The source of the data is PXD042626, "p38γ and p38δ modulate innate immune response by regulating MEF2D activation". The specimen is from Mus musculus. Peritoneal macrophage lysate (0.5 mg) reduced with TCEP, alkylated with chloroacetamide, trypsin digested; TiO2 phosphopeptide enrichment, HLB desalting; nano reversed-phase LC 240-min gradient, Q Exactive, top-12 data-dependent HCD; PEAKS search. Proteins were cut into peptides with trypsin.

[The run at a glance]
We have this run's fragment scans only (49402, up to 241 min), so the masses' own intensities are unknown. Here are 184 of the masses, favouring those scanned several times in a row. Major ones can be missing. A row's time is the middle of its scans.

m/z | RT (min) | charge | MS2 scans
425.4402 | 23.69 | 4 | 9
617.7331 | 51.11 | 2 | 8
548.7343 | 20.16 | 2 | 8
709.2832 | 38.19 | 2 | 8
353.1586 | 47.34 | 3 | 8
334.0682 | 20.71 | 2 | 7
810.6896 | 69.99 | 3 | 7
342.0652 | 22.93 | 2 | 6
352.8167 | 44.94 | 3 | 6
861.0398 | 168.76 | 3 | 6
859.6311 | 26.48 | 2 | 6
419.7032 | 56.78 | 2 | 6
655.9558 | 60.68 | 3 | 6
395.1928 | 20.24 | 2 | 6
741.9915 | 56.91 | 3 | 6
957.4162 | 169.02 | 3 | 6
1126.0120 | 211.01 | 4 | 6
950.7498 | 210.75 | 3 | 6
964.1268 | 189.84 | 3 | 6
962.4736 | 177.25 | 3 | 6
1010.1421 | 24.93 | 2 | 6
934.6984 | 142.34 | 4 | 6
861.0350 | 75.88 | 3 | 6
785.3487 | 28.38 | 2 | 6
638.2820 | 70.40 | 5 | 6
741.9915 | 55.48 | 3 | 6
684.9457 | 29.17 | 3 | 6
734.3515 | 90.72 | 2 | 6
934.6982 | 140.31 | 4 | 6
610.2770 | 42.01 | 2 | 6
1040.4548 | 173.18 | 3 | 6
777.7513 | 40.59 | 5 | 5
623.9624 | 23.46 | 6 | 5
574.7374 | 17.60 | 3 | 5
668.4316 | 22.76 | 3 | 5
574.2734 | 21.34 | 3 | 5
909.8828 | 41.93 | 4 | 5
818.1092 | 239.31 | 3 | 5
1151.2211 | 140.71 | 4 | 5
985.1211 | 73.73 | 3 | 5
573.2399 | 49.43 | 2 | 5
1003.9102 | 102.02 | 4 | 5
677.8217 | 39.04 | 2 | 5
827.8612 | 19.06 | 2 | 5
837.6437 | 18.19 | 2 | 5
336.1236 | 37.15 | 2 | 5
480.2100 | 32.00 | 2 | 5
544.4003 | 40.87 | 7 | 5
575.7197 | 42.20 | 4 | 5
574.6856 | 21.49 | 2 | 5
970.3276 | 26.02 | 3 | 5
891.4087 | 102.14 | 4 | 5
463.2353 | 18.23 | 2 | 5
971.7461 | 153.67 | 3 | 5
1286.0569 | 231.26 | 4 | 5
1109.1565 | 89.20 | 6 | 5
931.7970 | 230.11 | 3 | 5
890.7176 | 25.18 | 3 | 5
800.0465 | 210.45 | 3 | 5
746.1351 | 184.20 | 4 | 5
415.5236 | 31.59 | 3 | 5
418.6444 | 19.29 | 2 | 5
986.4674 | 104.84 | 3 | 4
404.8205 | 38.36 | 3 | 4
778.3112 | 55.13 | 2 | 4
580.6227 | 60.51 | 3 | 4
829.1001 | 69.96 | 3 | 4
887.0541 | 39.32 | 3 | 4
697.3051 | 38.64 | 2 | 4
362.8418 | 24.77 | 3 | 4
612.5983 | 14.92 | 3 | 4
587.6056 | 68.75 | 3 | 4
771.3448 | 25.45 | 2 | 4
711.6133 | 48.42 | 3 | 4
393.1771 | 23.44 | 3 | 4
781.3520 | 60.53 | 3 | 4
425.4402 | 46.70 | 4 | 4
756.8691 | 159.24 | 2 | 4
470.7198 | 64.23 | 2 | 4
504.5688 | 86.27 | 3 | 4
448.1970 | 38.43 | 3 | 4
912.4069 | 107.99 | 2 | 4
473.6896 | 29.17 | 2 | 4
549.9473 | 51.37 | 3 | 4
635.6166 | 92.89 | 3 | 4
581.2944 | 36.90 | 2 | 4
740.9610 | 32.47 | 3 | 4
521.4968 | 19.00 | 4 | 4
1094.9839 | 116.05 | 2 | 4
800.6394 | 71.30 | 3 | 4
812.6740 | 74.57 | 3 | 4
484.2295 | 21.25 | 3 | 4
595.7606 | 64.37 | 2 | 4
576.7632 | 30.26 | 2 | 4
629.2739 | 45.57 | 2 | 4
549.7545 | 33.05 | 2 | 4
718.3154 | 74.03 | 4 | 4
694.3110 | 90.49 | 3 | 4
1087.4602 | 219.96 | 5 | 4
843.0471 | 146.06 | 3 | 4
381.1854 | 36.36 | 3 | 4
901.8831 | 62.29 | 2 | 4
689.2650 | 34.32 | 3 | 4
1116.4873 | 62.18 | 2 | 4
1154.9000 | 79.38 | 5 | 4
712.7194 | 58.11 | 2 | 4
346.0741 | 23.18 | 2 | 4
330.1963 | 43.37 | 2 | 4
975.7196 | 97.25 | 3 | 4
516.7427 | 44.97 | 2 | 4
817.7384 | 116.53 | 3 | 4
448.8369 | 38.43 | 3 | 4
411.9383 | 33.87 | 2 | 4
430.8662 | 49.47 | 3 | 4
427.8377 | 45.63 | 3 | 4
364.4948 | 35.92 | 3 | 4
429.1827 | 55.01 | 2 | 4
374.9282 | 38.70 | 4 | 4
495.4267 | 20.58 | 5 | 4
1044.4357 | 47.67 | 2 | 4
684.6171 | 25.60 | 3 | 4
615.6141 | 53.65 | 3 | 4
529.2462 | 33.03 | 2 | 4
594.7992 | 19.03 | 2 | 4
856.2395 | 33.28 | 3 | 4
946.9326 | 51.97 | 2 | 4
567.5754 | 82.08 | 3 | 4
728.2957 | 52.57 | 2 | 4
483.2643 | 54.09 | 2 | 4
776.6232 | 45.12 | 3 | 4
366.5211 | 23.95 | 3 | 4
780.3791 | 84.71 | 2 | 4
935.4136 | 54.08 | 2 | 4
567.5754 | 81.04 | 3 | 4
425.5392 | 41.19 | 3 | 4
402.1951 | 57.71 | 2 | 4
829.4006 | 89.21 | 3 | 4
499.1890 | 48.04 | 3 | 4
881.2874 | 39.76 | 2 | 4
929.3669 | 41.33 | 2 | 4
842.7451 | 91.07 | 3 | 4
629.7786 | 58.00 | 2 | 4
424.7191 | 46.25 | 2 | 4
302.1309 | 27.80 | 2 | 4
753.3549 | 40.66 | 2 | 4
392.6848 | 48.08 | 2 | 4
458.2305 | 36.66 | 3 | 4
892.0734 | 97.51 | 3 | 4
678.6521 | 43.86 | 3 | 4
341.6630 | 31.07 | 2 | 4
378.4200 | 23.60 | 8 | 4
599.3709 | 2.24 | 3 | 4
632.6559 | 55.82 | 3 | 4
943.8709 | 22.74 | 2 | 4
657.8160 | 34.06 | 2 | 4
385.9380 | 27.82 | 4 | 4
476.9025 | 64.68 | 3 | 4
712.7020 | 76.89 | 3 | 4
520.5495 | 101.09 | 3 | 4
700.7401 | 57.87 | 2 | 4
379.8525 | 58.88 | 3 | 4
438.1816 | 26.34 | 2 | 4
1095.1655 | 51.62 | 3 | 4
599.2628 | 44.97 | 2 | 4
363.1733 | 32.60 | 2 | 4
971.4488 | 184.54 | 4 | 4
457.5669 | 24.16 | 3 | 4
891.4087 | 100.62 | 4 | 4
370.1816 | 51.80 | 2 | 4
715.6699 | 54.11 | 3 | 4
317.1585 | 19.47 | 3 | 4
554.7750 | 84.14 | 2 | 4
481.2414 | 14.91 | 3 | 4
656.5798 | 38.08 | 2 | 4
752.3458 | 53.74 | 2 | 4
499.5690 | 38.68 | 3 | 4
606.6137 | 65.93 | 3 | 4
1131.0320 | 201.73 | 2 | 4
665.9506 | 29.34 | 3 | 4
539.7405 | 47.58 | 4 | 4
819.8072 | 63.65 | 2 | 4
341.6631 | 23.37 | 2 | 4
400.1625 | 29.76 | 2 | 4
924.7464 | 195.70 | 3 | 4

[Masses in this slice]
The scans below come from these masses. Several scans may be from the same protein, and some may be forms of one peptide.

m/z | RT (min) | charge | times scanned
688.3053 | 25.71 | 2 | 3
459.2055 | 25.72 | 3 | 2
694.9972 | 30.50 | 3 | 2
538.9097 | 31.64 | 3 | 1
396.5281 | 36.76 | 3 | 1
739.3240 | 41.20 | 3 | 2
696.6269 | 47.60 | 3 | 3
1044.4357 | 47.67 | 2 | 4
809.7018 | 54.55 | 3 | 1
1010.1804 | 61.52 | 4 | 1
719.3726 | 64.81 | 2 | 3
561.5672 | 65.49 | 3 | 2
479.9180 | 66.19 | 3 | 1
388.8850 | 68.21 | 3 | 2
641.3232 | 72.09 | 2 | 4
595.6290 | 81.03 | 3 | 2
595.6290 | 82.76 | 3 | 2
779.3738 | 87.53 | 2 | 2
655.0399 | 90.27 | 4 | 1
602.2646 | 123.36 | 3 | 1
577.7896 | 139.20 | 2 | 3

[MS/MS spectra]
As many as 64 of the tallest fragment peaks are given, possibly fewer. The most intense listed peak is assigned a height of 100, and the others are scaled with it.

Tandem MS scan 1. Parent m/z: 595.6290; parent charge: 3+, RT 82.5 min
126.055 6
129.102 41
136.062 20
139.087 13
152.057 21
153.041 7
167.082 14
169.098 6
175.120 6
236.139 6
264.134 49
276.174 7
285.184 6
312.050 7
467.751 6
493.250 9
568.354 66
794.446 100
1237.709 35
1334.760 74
Fragment ions: 175.120 (y1), 568.354 (y5), 794.446 (y7), 1237.709 (y11), 1334.760 (y12), 276.174 (y5-NH3 2+), 169.098 (int. PA)
Suggested sequence: DAS(+79.97)PPPAFKPEPPKAR - highly likely
From: Tight junction protein 2 (Tjp2, Q9Z0U1)

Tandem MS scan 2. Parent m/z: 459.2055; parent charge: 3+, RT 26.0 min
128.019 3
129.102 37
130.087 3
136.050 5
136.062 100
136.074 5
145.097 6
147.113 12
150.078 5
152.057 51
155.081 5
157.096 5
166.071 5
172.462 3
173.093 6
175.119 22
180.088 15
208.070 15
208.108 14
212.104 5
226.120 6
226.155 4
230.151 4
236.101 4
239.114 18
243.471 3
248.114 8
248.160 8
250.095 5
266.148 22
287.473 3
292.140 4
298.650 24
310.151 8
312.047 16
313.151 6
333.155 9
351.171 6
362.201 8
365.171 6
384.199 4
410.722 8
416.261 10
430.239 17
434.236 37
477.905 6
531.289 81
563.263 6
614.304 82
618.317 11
Fragment ions: 434.236 (y4), 531.289 (y5), 266.148 (y5 2+), 618.317 (y6), 239.114 (b2), 310.151 (b3), 292.140 (b3-H2O), 563.263 (b6-H3PO4)
Suggested sequence: HTAPSS(+79.97)PSPGTRT - about even or HTAPS(+79.97)SPSPGTRT - about even
Same sequence; the site is what is uncertain.
From: Transforming growth factor-beta receptor-associated protein 1 (Tgfbrap1, Q3UR70)

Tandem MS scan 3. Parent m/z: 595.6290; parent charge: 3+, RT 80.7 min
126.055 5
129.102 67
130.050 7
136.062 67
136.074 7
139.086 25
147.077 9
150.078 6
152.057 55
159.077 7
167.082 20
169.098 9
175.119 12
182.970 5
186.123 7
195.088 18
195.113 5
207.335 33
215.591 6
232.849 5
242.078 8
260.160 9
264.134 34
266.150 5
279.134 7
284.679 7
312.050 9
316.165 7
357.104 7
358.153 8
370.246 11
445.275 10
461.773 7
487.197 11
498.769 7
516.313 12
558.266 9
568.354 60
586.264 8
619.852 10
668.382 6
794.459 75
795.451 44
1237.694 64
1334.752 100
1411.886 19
The same precursor as scan 1, but 2 min earlier. Recurring here: scan 1's y1, y5, y7, y11 and y12.
Fragment ions: 175.119 (y1), 568.354 (y5), 284.679 (y5 2+), 794.459 (y7), 461.773 (y8 2+), 1237.694 (y11), 1334.752 (y12), 159.077 (a2), 266.150 (int. PPA), 316.165 (int. PAF)
Suggested sequence: DAS(+79.97)PPPAFKPEPPKAR - highly likely
From: Tight junction protein 2 (Tjp2, Q9Z0U1)

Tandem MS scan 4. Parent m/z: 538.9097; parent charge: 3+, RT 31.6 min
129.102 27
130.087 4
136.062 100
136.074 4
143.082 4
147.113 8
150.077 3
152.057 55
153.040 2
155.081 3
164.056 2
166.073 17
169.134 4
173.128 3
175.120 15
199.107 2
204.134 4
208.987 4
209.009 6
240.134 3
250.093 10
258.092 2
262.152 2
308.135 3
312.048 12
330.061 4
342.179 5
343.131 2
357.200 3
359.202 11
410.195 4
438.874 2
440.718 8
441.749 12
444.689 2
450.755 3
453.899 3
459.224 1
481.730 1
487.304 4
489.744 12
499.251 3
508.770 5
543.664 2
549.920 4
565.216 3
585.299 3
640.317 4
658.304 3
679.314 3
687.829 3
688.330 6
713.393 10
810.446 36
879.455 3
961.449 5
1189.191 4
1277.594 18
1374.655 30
Fragment ions: 175.120 (y1), 262.152 (y2), 359.202 (y3), 487.304 (y4), 713.393 (y6), 357.200 (y6 2+), 810.446 (y7), 143.082 (b2), 240.134 (b3), 342.179 (y3-NH3), 879.455 (y8-H3PO4), 508.770 (y9-H3PO4 2+), 1277.594 (y11-H3PO4), 1374.655 (y12-H3PO4), 687.829 (y12-H3PO4 2+)
Suggested sequence: AAPC(+57.02)THS(+79.97)PPEKPSR - almost certain
From: Selenocysteine insertion sequence-binding protein 2-like (Secisbp2l, Q6A098)

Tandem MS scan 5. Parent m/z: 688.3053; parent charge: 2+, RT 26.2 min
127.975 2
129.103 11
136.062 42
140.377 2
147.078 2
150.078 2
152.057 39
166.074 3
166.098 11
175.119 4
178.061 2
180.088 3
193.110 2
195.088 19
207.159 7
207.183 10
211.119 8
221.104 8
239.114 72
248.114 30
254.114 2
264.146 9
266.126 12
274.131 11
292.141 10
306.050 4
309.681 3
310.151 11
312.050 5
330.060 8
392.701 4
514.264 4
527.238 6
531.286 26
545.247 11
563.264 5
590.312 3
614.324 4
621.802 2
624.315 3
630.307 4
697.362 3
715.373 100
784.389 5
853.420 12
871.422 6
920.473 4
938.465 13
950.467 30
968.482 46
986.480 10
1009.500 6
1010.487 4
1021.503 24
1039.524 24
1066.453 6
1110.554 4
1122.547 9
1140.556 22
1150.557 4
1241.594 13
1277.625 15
Fragment ions: 531.286 (y5), 715.373 (y7), 1066.453 (y10), 239.114 (b2), 310.151 (b3), 514.264 (y5-NH3), 697.362 (y7-H2O), 784.389 (y8-H3PO4), 392.701 (y8-H3PO4 2+), 871.422 (y9-H3PO4), 968.482 (y10-H3PO4), 1039.524 (y11-H3PO4), 1140.556 (y12-H3PO4), 221.104 (b2-H2O), 292.141 (b3-H2O), 211.119 (a2)
Suggested sequence: HTAPSS(+79.97)PSPGTRT - highly likely
From: Transforming growth factor-beta receptor-associated protein 1 (Tgfbrap1, Q3UR70)

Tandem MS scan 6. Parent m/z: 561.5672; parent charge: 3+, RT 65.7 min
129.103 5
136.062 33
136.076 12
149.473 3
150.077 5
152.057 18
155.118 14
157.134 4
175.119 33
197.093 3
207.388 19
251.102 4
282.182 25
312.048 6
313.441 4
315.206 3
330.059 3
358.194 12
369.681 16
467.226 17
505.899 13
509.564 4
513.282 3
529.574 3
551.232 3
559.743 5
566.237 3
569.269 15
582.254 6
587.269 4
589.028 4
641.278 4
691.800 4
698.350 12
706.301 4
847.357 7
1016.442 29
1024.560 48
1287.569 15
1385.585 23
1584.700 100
Fragment ions: 175.119 (y1), 467.226 (y3), 582.254 (y4), 369.681 (y5 2+), 1016.442 (y7), 566.237 (y8 2+), 1287.569 (y9), 505.899 (y11 3+), 1385.585 (y10-NH3), 569.269 (b5-H3PO4), 847.357 (b7-H3PO4), 559.743 (b9-H3PO4 2+), 641.278 (b10-H3PO4 2+), 136.076 (Y immonium)
Suggested sequence: S(+79.97)IDRDYDRDYER - almost certain
From: Tight junction protein 2 (Tjp2, Q9Z0U1)

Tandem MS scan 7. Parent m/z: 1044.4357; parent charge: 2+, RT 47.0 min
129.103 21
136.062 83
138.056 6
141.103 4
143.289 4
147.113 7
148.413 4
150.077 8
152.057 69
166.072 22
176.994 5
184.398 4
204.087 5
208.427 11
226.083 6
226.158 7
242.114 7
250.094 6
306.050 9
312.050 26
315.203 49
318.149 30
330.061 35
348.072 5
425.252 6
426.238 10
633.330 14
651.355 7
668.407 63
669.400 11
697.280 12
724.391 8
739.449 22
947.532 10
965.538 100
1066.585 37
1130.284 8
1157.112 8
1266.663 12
Fragment ions: 147.113 (y1), 315.203 (y3), 668.407 (y6), 739.449 (y7), 965.538 (y9), 1066.585 (y10), 1266.663 (y12), 129.103 (y1-H2O), 425.252 (y4-H2O), 426.238 (y4-NH3), 947.532 (y9-H2O), 242.114 (b3-H3PO4)
Suggested sequence: TAS(+79.97)EGS(+79.97)EAETPEAPKQPAK - about even or T(+79.97)ASEGS(+79.97)EAETPEAPKQPAK - less likely or T(+79.97)AS(+79.97)EGSEAETPEAPKQPAK - less likely
Same sequence; the site is what is uncertain.
From: La-related protein 7 (Larp7, Q05CL8)

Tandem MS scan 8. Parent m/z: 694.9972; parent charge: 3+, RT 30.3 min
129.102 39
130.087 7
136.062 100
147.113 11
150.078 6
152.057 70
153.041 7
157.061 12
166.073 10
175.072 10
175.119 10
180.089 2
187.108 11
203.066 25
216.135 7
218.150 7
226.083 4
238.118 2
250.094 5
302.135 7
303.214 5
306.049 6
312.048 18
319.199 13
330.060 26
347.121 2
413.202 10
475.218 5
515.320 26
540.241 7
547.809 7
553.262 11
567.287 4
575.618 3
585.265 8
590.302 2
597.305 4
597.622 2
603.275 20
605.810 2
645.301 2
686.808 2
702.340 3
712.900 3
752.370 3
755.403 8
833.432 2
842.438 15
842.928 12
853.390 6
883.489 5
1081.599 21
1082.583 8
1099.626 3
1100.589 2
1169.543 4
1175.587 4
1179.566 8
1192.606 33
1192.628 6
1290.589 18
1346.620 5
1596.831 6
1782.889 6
Fragment ions: 147.113 (y1), 218.150 (y2), 319.199 (y3), 515.320 (y5), 853.390 (y8), 1179.566 (y11), 590.302 (y11 2+), 203.066 (b2), 302.135 (b3), 129.102 (y1-H2O), 130.087 (y1-NH3), 755.403 (y8-H3PO4), 883.489 (y9-H3PO4), 1081.599 (y11-H3PO4), 1290.589 (y12-NH3), 712.900 (y14-H3PO4 2+), 1596.831 (y16-H3PO4), 842.438 (y17-H3PO4 2+), 175.072 (a2), 347.121 (int. SGDS)
Suggested sequence: SDVSGDSKQPTKGNS(+79.97)PVTAK - almost certain
From: p21-activated protein kinase-interacting protein 1 (Pak1ip1, Q9DCE5)

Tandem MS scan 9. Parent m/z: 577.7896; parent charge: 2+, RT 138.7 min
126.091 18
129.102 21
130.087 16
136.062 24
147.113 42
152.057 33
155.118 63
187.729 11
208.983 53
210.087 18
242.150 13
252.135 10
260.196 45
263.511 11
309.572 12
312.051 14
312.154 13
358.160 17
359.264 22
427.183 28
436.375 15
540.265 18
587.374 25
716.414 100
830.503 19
Fragment ions: 147.113 (y1), 260.196 (y2), 359.264 (y3), 587.374 (y5), 716.414 (y6), 129.102 (y1-H2O), 130.087 (y1-NH3), 358.160 (int. LED)
Suggested sequence: AS(+79.97)SLEDLVLK - more likely than not or ASS(+79.97)LEDLVLK - less likely
Same sequence; the site is what is uncertain.
From: Superkiller complex protein 2 (Skic2, Q6NZR5)

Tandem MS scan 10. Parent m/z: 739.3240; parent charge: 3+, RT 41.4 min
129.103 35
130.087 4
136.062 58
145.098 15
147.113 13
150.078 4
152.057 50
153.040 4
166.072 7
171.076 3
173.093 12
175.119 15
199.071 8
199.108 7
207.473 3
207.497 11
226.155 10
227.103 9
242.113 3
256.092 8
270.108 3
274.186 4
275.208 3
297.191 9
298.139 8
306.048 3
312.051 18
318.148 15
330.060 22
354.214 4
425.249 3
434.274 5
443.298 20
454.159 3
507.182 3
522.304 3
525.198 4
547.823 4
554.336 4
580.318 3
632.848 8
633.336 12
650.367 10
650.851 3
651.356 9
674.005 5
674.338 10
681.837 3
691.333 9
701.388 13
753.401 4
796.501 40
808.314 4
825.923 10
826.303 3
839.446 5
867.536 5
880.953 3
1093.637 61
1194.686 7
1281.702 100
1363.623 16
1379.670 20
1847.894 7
Fragment ions: 147.113 (y1), 275.208 (y2), 443.298 (y4), 796.501 (y7), 867.536 (y8), 434.274 (y8 2+), 1093.637 (y10), 1194.686 (y11), 173.093 (b2), 129.103 (y1-H2O), 130.087 (y1-NH3), 554.336 (y5-NH3), 753.401 (y14-H2O 2+), 242.113 (b3-H3PO4), 145.098 (a2), 297.191 (int. APK), 298.139 (int. PEA), 354.214 (int. PKQ), 425.249 (int. APKQ), 522.304 (int. PKQPA)
Suggested sequence: TAS(+79.97)EGS(+79.97)EAETPEAPKQPAKK - about even or TAS(+79.97)EGSEAET(+79.97)PEAPKQPAKK - less likely or TASEGS(+79.97)EAET(+79.97)PEAPKQPAKK - less likely
Same sequence; the site is what is uncertain.
From: La-related protein 7 (Larp7, Q05CL8)

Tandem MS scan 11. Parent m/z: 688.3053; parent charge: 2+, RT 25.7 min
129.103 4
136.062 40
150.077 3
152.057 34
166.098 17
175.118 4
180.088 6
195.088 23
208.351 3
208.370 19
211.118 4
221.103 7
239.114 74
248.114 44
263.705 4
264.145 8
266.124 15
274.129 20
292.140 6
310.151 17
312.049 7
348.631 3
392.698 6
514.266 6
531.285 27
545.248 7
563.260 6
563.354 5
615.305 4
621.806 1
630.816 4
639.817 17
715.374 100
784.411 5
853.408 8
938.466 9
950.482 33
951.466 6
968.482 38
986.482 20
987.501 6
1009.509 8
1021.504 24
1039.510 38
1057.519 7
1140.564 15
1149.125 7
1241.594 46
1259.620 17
The same precursor as scan 5 and at about the same time. Shared peaks include that scan's b2, b3, y5 and y7.
Fragment ions: 531.285 (y5), 715.374 (y7), 239.114 (b2), 310.151 (b3), 514.266 (y5-NH3), 392.698 (y8-H3PO4 2+), 968.482 (y10-H3PO4), 1039.510 (y11-H3PO4), 1140.564 (y12-H3PO4), 221.103 (b2-H2O), 292.140 (b3-H2O), 563.260 (b6-H3PO4), 211.118 (a2)
Suggested sequence: HTAPSS(+79.97)PSPGTRT - highly likely or HTAPS(+79.97)SPSPGTRT - less likely
Same sequence; the site is what is uncertain.
From: Transforming growth factor-beta receptor-associated protein 1 (Tgfbrap1, Q3UR70)

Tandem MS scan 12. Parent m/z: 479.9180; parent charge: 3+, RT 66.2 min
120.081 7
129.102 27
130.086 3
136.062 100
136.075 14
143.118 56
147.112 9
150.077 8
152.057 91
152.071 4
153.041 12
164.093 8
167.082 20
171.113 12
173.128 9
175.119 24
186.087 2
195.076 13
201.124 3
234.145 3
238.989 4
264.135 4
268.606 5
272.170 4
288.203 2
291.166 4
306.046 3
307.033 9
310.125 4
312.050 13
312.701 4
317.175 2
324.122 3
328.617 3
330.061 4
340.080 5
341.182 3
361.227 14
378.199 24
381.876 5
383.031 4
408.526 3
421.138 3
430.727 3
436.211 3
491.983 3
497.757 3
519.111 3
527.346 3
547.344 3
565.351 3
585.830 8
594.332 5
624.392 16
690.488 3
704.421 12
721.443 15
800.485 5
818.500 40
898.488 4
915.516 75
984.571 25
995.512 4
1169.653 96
Fragment ions: 175.119 (y1), 527.346 (y4), 624.392 (y5), 312.701 (y5 2+), 721.443 (y6), 361.227 (y6 2+), 818.500 (y7), 171.113 (b2), 704.421 (y6-NH3), 984.571 (y9-H3PO4), 1169.653 (y12-H3PO4), 143.118 (a2), 186.087 (int. GGA)
Suggested sequence: AVGGAPS(+79.97)PPPPVRR - almost certain
From: TBC1 domain family member 10B (Tbc1d10b, Q8BHL3)

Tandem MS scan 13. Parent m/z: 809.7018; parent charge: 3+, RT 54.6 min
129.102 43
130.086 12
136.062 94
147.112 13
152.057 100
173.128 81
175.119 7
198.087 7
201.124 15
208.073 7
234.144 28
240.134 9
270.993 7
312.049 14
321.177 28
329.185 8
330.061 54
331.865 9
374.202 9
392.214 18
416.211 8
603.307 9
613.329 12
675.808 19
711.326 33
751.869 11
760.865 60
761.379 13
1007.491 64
Fragment ions: 147.112 (y1), 234.144 (y2), 321.177 (y3), 392.214 (y4), 1007.491 (y11), 201.124 (b2), 329.185 (b3), 416.211 (b4), 129.102 (y1-H2O), 130.086 (y1-NH3), 374.202 (y4-H2O), 173.128 (a2)
Suggested sequence: SIQSVKTS(+79.97)RDAS(+79.97)PSSSSAVASSK - less likely or SIQS(+79.97)VKTSRDAS(+79.97)PSSSSAVASSK - less likely or SIQSVKT(+79.97)SRDAS(+79.97)PSSSSAVASSK - less likely
Same sequence; the site is what is uncertain.
From: Periphilin-1 (Pphln1, Q8K2H1), if the peptide is right

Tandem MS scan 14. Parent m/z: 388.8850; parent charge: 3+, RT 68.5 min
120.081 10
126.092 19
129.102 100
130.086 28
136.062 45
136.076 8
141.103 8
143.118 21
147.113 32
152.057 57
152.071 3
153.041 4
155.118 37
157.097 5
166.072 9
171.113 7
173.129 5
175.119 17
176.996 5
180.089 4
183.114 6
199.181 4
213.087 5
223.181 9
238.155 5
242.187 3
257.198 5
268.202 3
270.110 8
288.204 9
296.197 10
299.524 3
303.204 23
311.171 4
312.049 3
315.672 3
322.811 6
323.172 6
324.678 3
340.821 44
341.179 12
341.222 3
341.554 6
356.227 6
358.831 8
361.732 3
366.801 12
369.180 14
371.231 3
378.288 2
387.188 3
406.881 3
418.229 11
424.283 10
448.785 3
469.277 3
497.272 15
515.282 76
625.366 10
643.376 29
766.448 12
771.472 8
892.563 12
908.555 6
Fragment ions: 147.113 (y1), 303.204 (y3), 418.229 (y4), 515.282 (y5), 643.376 (y6), 771.472 (y7), 129.102 (y1-H2O), 130.086 (y1-NH3), 497.272 (y5-H2O), 625.366 (y6-H2O), 183.114 (b2-H3PO4), 296.197 (b3-H3PO4), 356.227 (p-H3PO4 3+), 270.110 (int. PDG), 341.179 (int. KPD), 469.277 (int. KKPD)
Suggested sequence: S(+79.97)LLKKPDGVK - almost certain
From: Calcium/calmodulin-dependent protein kinase type II subunit delta (Camk2d, Q6PHZ2)

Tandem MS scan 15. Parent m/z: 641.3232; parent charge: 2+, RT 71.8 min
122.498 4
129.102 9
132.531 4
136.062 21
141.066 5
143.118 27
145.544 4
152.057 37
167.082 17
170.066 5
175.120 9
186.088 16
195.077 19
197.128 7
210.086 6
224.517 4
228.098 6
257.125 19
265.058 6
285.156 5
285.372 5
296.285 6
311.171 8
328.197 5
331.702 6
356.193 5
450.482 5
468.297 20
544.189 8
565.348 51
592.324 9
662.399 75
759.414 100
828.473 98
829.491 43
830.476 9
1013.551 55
Relative to scan 12, this peptide measures about 156.10 Da lighter. Shared peaks include scan 12's y1. Shifted by that mass: scan 12's y5 to 468.297 (y4 here), y6 to 565.348 (y5 here), y7 to 662.399 (y6 here).
Fragment ions: 175.120 (y1), 468.297 (y4), 565.348 (y5), 662.399 (y6), 331.702 (y6 2+), 285.156 (b4), 356.193 (b5), 828.473 (y8-H3PO4), 1013.551 (y11-H3PO4), 143.118 (a2), 328.197 (a5), 592.324 (p-H3PO4 2+), 186.088 (int. GGA), 197.128 (int. PV), 265.058 (int. PS(+79.97))
Suggested sequence: AVGGAPS(+79.97)PPPPVR - almost certain
From: TBC1 domain family member 10B (Tbc1d10b, Q8BHL3)

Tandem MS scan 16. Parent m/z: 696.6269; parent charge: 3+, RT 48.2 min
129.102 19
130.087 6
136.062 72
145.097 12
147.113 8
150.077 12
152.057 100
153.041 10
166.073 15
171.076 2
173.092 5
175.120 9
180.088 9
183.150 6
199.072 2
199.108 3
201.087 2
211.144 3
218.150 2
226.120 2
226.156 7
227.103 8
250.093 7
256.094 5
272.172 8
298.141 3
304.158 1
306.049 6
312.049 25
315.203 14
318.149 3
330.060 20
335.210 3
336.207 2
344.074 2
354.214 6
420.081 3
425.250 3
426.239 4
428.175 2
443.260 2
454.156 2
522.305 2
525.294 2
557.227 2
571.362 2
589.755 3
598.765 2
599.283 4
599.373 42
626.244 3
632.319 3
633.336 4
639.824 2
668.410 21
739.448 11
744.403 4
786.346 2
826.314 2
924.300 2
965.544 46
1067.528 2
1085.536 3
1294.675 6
Fragment ions: 147.113 (y1), 218.150 (y2), 315.203 (y3), 443.260 (y4), 571.362 (y5), 668.410 (y6), 739.448 (y7), 965.544 (y9), 173.092 (b2), 129.102 (y1-H2O), 130.087 (y1-NH3), 425.250 (y4-H2O), 426.239 (y4-NH3), 428.175 (b5-H3PO4), 924.300 (b9-H2O), 145.097 (a2), 298.141 (int. PEA), 354.214 (int. PKQ), 522.305 (int. PKQPA)
Suggested sequence: TAS(+79.97)EGSEAET(+79.97)PEAPKQPAK - about even or TAS(+79.97)EGS(+79.97)EAETPEAPKQPAK - less likely or TASEGS(+79.97)EAET(+79.97)PEAPKQPAK - less likely
Same sequence; the site is what is uncertain.
From: La-related protein 7 (Larp7, Q05CL8)

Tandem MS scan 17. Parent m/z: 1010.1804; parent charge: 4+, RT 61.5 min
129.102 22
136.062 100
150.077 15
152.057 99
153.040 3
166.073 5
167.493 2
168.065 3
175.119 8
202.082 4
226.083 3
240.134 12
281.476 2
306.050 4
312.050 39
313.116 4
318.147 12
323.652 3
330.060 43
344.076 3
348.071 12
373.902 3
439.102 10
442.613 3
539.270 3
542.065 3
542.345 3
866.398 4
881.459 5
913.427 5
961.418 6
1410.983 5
Fragment ions: none
Suggested sequence: not identified

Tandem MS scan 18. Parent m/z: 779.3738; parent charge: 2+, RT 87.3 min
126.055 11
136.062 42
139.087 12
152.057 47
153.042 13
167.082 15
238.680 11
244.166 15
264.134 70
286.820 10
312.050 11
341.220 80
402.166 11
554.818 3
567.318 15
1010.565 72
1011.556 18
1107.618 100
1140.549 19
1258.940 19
Relative to scan 1, the neutral mass is about 227.13 Da lighter. Shifted by that mass: scan 1's y5 to 341.220 (y3 here), y7 to 567.318 (y5 here), y11 to 1010.565 (y9 here), y12 to 1107.618 (y10 here).
Fragment ions: 244.166 (y2), 341.220 (y3), 567.318 (y5), 1010.565 (y9), 1107.618 (y10)
Suggested sequence: DAS(+79.97)PPPAFKPEPPK - highly likely
From: Tight junction protein 2 (Tjp2, Q9Z0U1)

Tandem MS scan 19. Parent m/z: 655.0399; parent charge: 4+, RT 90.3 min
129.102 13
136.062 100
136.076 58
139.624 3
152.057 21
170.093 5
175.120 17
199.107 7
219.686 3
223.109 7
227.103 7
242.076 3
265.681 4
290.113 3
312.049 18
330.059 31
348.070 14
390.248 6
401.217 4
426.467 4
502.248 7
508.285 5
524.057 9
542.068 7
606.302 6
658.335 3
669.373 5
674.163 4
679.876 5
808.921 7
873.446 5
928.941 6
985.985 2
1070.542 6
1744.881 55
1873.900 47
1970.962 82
Fragment ions: 175.120 (y1), 390.248 (y3), 669.373 (y6), 1744.881 (y14), 1873.900 (y15), 1970.962 (y16), 985.985 (y16 2+), 928.941 (y15-NH3 2+), 290.113 (b3-H3PO4), 199.107 (int. PE-CO), 227.103 (int. PE), 136.076 (Y immonium)
Suggested sequence: GS(+79.97)YGSDPEEEEYRQQLAAHSKR - about even or GSYGS(+79.97)DPEEEEYRQQLAAHSKR - less likely
Same sequence; the site is what is uncertain.
From: Tight junction protein 2 (Tjp2, Q9Z0U1)

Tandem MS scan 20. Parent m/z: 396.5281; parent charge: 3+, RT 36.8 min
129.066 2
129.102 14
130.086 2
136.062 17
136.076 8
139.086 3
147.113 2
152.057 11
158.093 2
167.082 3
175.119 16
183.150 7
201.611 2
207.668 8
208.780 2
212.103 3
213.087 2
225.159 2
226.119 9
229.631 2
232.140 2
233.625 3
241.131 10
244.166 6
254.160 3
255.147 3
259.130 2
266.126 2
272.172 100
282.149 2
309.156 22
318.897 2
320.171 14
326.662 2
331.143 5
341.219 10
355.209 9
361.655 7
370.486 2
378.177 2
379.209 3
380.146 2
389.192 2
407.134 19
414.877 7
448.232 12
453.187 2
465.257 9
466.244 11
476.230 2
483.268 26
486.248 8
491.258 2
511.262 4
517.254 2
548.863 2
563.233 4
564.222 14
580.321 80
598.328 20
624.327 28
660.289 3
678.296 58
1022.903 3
Fragment ions: none
Suggested sequence: no reliable match

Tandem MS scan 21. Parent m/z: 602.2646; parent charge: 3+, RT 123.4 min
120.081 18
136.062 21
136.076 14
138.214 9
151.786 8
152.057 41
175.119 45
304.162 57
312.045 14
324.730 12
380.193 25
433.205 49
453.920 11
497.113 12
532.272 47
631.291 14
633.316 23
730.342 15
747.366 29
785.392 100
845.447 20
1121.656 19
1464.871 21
Fragment ions: 175.119 (y1), 304.162 (y2), 433.205 (y3), 532.272 (y4), 633.316 (y5), 747.366 (y6), 730.342 (y6-NH3), 631.291 (b5-H2O), 120.081 (F immonium)
Suggested sequence: ERDFTS(+79.97)LENTVEER - about even or ERDFT(+79.97)SLENTVEER - less likely
Same sequence; the site is what is uncertain.
From: Cytoskeleton-associated protein 4 (Ckap4, Q8BMK4)

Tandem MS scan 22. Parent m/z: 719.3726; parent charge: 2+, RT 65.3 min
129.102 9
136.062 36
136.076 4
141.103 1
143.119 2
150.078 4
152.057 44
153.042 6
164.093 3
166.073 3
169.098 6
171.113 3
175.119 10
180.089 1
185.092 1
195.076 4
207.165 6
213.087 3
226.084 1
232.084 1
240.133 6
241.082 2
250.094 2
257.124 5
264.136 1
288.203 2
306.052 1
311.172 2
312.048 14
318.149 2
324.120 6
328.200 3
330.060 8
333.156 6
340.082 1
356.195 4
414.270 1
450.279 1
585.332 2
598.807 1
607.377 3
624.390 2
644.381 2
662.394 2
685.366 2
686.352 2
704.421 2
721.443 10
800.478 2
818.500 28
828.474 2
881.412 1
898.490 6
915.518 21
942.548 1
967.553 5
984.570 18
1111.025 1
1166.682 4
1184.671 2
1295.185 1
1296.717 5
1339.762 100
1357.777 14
The same neutral mass as scan 12, in a different charge state. Recurring here: that scan's b2, y1, y5, y6 and y7.
Fragment ions: 175.119 (y1), 624.390 (y5), 721.443 (y6), 818.500 (y7), 171.113 (b2), 356.195 (b5), 607.377 (y5-NH3), 704.421 (y6-NH3), 984.570 (y9-H3PO4), 585.332 (y12-H3PO4 2+), 143.119 (a2), 328.200 (a5)
Suggested sequence: AVGGAPS(+79.97)PPPPVRR - highly likely
From: TBC1 domain family member 10B (Tbc1d10b, Q8BHL3)

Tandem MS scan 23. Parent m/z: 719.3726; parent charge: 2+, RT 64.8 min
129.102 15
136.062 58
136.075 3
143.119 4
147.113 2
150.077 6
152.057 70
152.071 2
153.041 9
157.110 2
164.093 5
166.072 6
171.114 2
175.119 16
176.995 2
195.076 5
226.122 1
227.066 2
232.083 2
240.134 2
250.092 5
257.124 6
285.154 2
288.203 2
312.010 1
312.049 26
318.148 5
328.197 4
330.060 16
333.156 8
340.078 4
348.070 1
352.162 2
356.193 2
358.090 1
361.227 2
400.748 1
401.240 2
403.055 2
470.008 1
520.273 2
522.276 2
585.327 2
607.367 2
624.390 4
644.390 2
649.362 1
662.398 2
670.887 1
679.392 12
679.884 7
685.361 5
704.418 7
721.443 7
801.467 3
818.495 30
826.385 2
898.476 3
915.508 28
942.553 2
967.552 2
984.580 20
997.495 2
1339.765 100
The same precursor as scan 22 and at about the same time. The peaks in common include scan 22's b2, b5, y1, y5, y6 and y7.
Fragment ions: 175.119 (y1), 624.390 (y5), 721.443 (y6), 818.495 (y7), 171.114 (b2), 285.154 (b4), 356.193 (b5), 607.367 (y5-NH3), 704.418 (y6-NH3), 801.467 (y7-NH3), 401.240 (y7-NH3 2+), 585.327 (y12-H3PO4 2+), 143.119 (a2), 328.197 (a5)
Suggested sequence: AVGGAPS(+79.97)PPPPVRR - almost certain
From: TBC1 domain family member 10B (Tbc1d10b, Q8BHL3)

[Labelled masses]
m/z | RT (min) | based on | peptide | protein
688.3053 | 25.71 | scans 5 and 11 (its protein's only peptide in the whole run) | HTAPSS(+79.97)PSPGTRT | Tgfbrap1 (rests on one peptide)
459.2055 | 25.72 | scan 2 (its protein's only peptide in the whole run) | HTAPSS(+79.97)PSPGTRT (site uncertain) | Tgfbrap1 (rests on one peptide)
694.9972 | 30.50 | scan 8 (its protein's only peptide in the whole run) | SDVSGDSKQPTKGNS(+79.97)PVTAK | Pak1ip1 (rests on one peptide)
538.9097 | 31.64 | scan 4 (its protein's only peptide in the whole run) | AAPC(+57.02)THS(+79.97)PPEKPSR | Secisbp2l (rests on one peptide)
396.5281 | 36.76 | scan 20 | unlabelled | -
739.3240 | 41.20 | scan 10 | TAS(+79.97)EGS(+79.97)EAETPEAPKQPAKK (site uncertain) | Larp7
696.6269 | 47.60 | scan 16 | TAS(+79.97)EGSEAET(+79.97)PEAPKQPAK (site uncertain) | Larp7
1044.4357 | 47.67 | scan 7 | TAS(+79.97)EGS(+79.97)EAETPEAPKQPAK (site uncertain) | Larp7
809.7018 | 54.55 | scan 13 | SIQSVKTS(+79.97)RDAS(+79.97)PSSSSAVASSK (only a guess) | Pphln1, if the peptide is right
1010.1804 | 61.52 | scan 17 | unlabelled | -
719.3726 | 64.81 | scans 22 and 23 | AVGGAPS(+79.97)PPPPVRR | Tbc1d10b
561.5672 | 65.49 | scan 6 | S(+79.97)IDRDYDRDYER | Tjp2
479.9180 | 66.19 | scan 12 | AVGGAPS(+79.97)PPPPVRR | Tbc1d10b
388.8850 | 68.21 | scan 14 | S(+79.97)LLKKPDGVK | Camk2d
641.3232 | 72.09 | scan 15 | AVGGAPS(+79.97)PPPPVR | Tbc1d10b
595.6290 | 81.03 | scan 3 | DAS(+79.97)PPPAFKPEPPKAR | Tjp2
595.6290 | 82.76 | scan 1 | DAS(+79.97)PPPAFKPEPPKAR | Tjp2
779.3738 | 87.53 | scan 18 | DAS(+79.97)PPPAFKPEPPK | Tjp2
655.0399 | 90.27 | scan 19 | GS(+79.97)YGSDPEEEEYRQQLAAHSKR (site uncertain) | Tjp2
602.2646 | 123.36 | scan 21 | ERDFTS(+79.97)LENTVEER (site uncertain) | Ckap4
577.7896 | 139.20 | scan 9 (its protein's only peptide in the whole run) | AS(+79.97)SLEDLVLK (site uncertain) | Skic2 (rests on one peptide)

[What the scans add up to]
- Scans 1, 3, 6, 18 and 19: 4 peptides of Tight junction protein 2 (Tjp2, Q9Z0U1). These scans cover residues 213-224, 966-981 and 1132-1153 of its 1167 residues.
- Scans 7, 10 and 16: 2 peptides of La-related protein 7 (Larp7, Q05CL8). These scans cover residues 251-270 of its 570 residues.
- Scans 12, 15, 22 and 23: 2 peptides of TBC1 domain family member 10B (Tbc1d10b, Q8BHL3). These scans cover residues 658-671 of its 798 residues.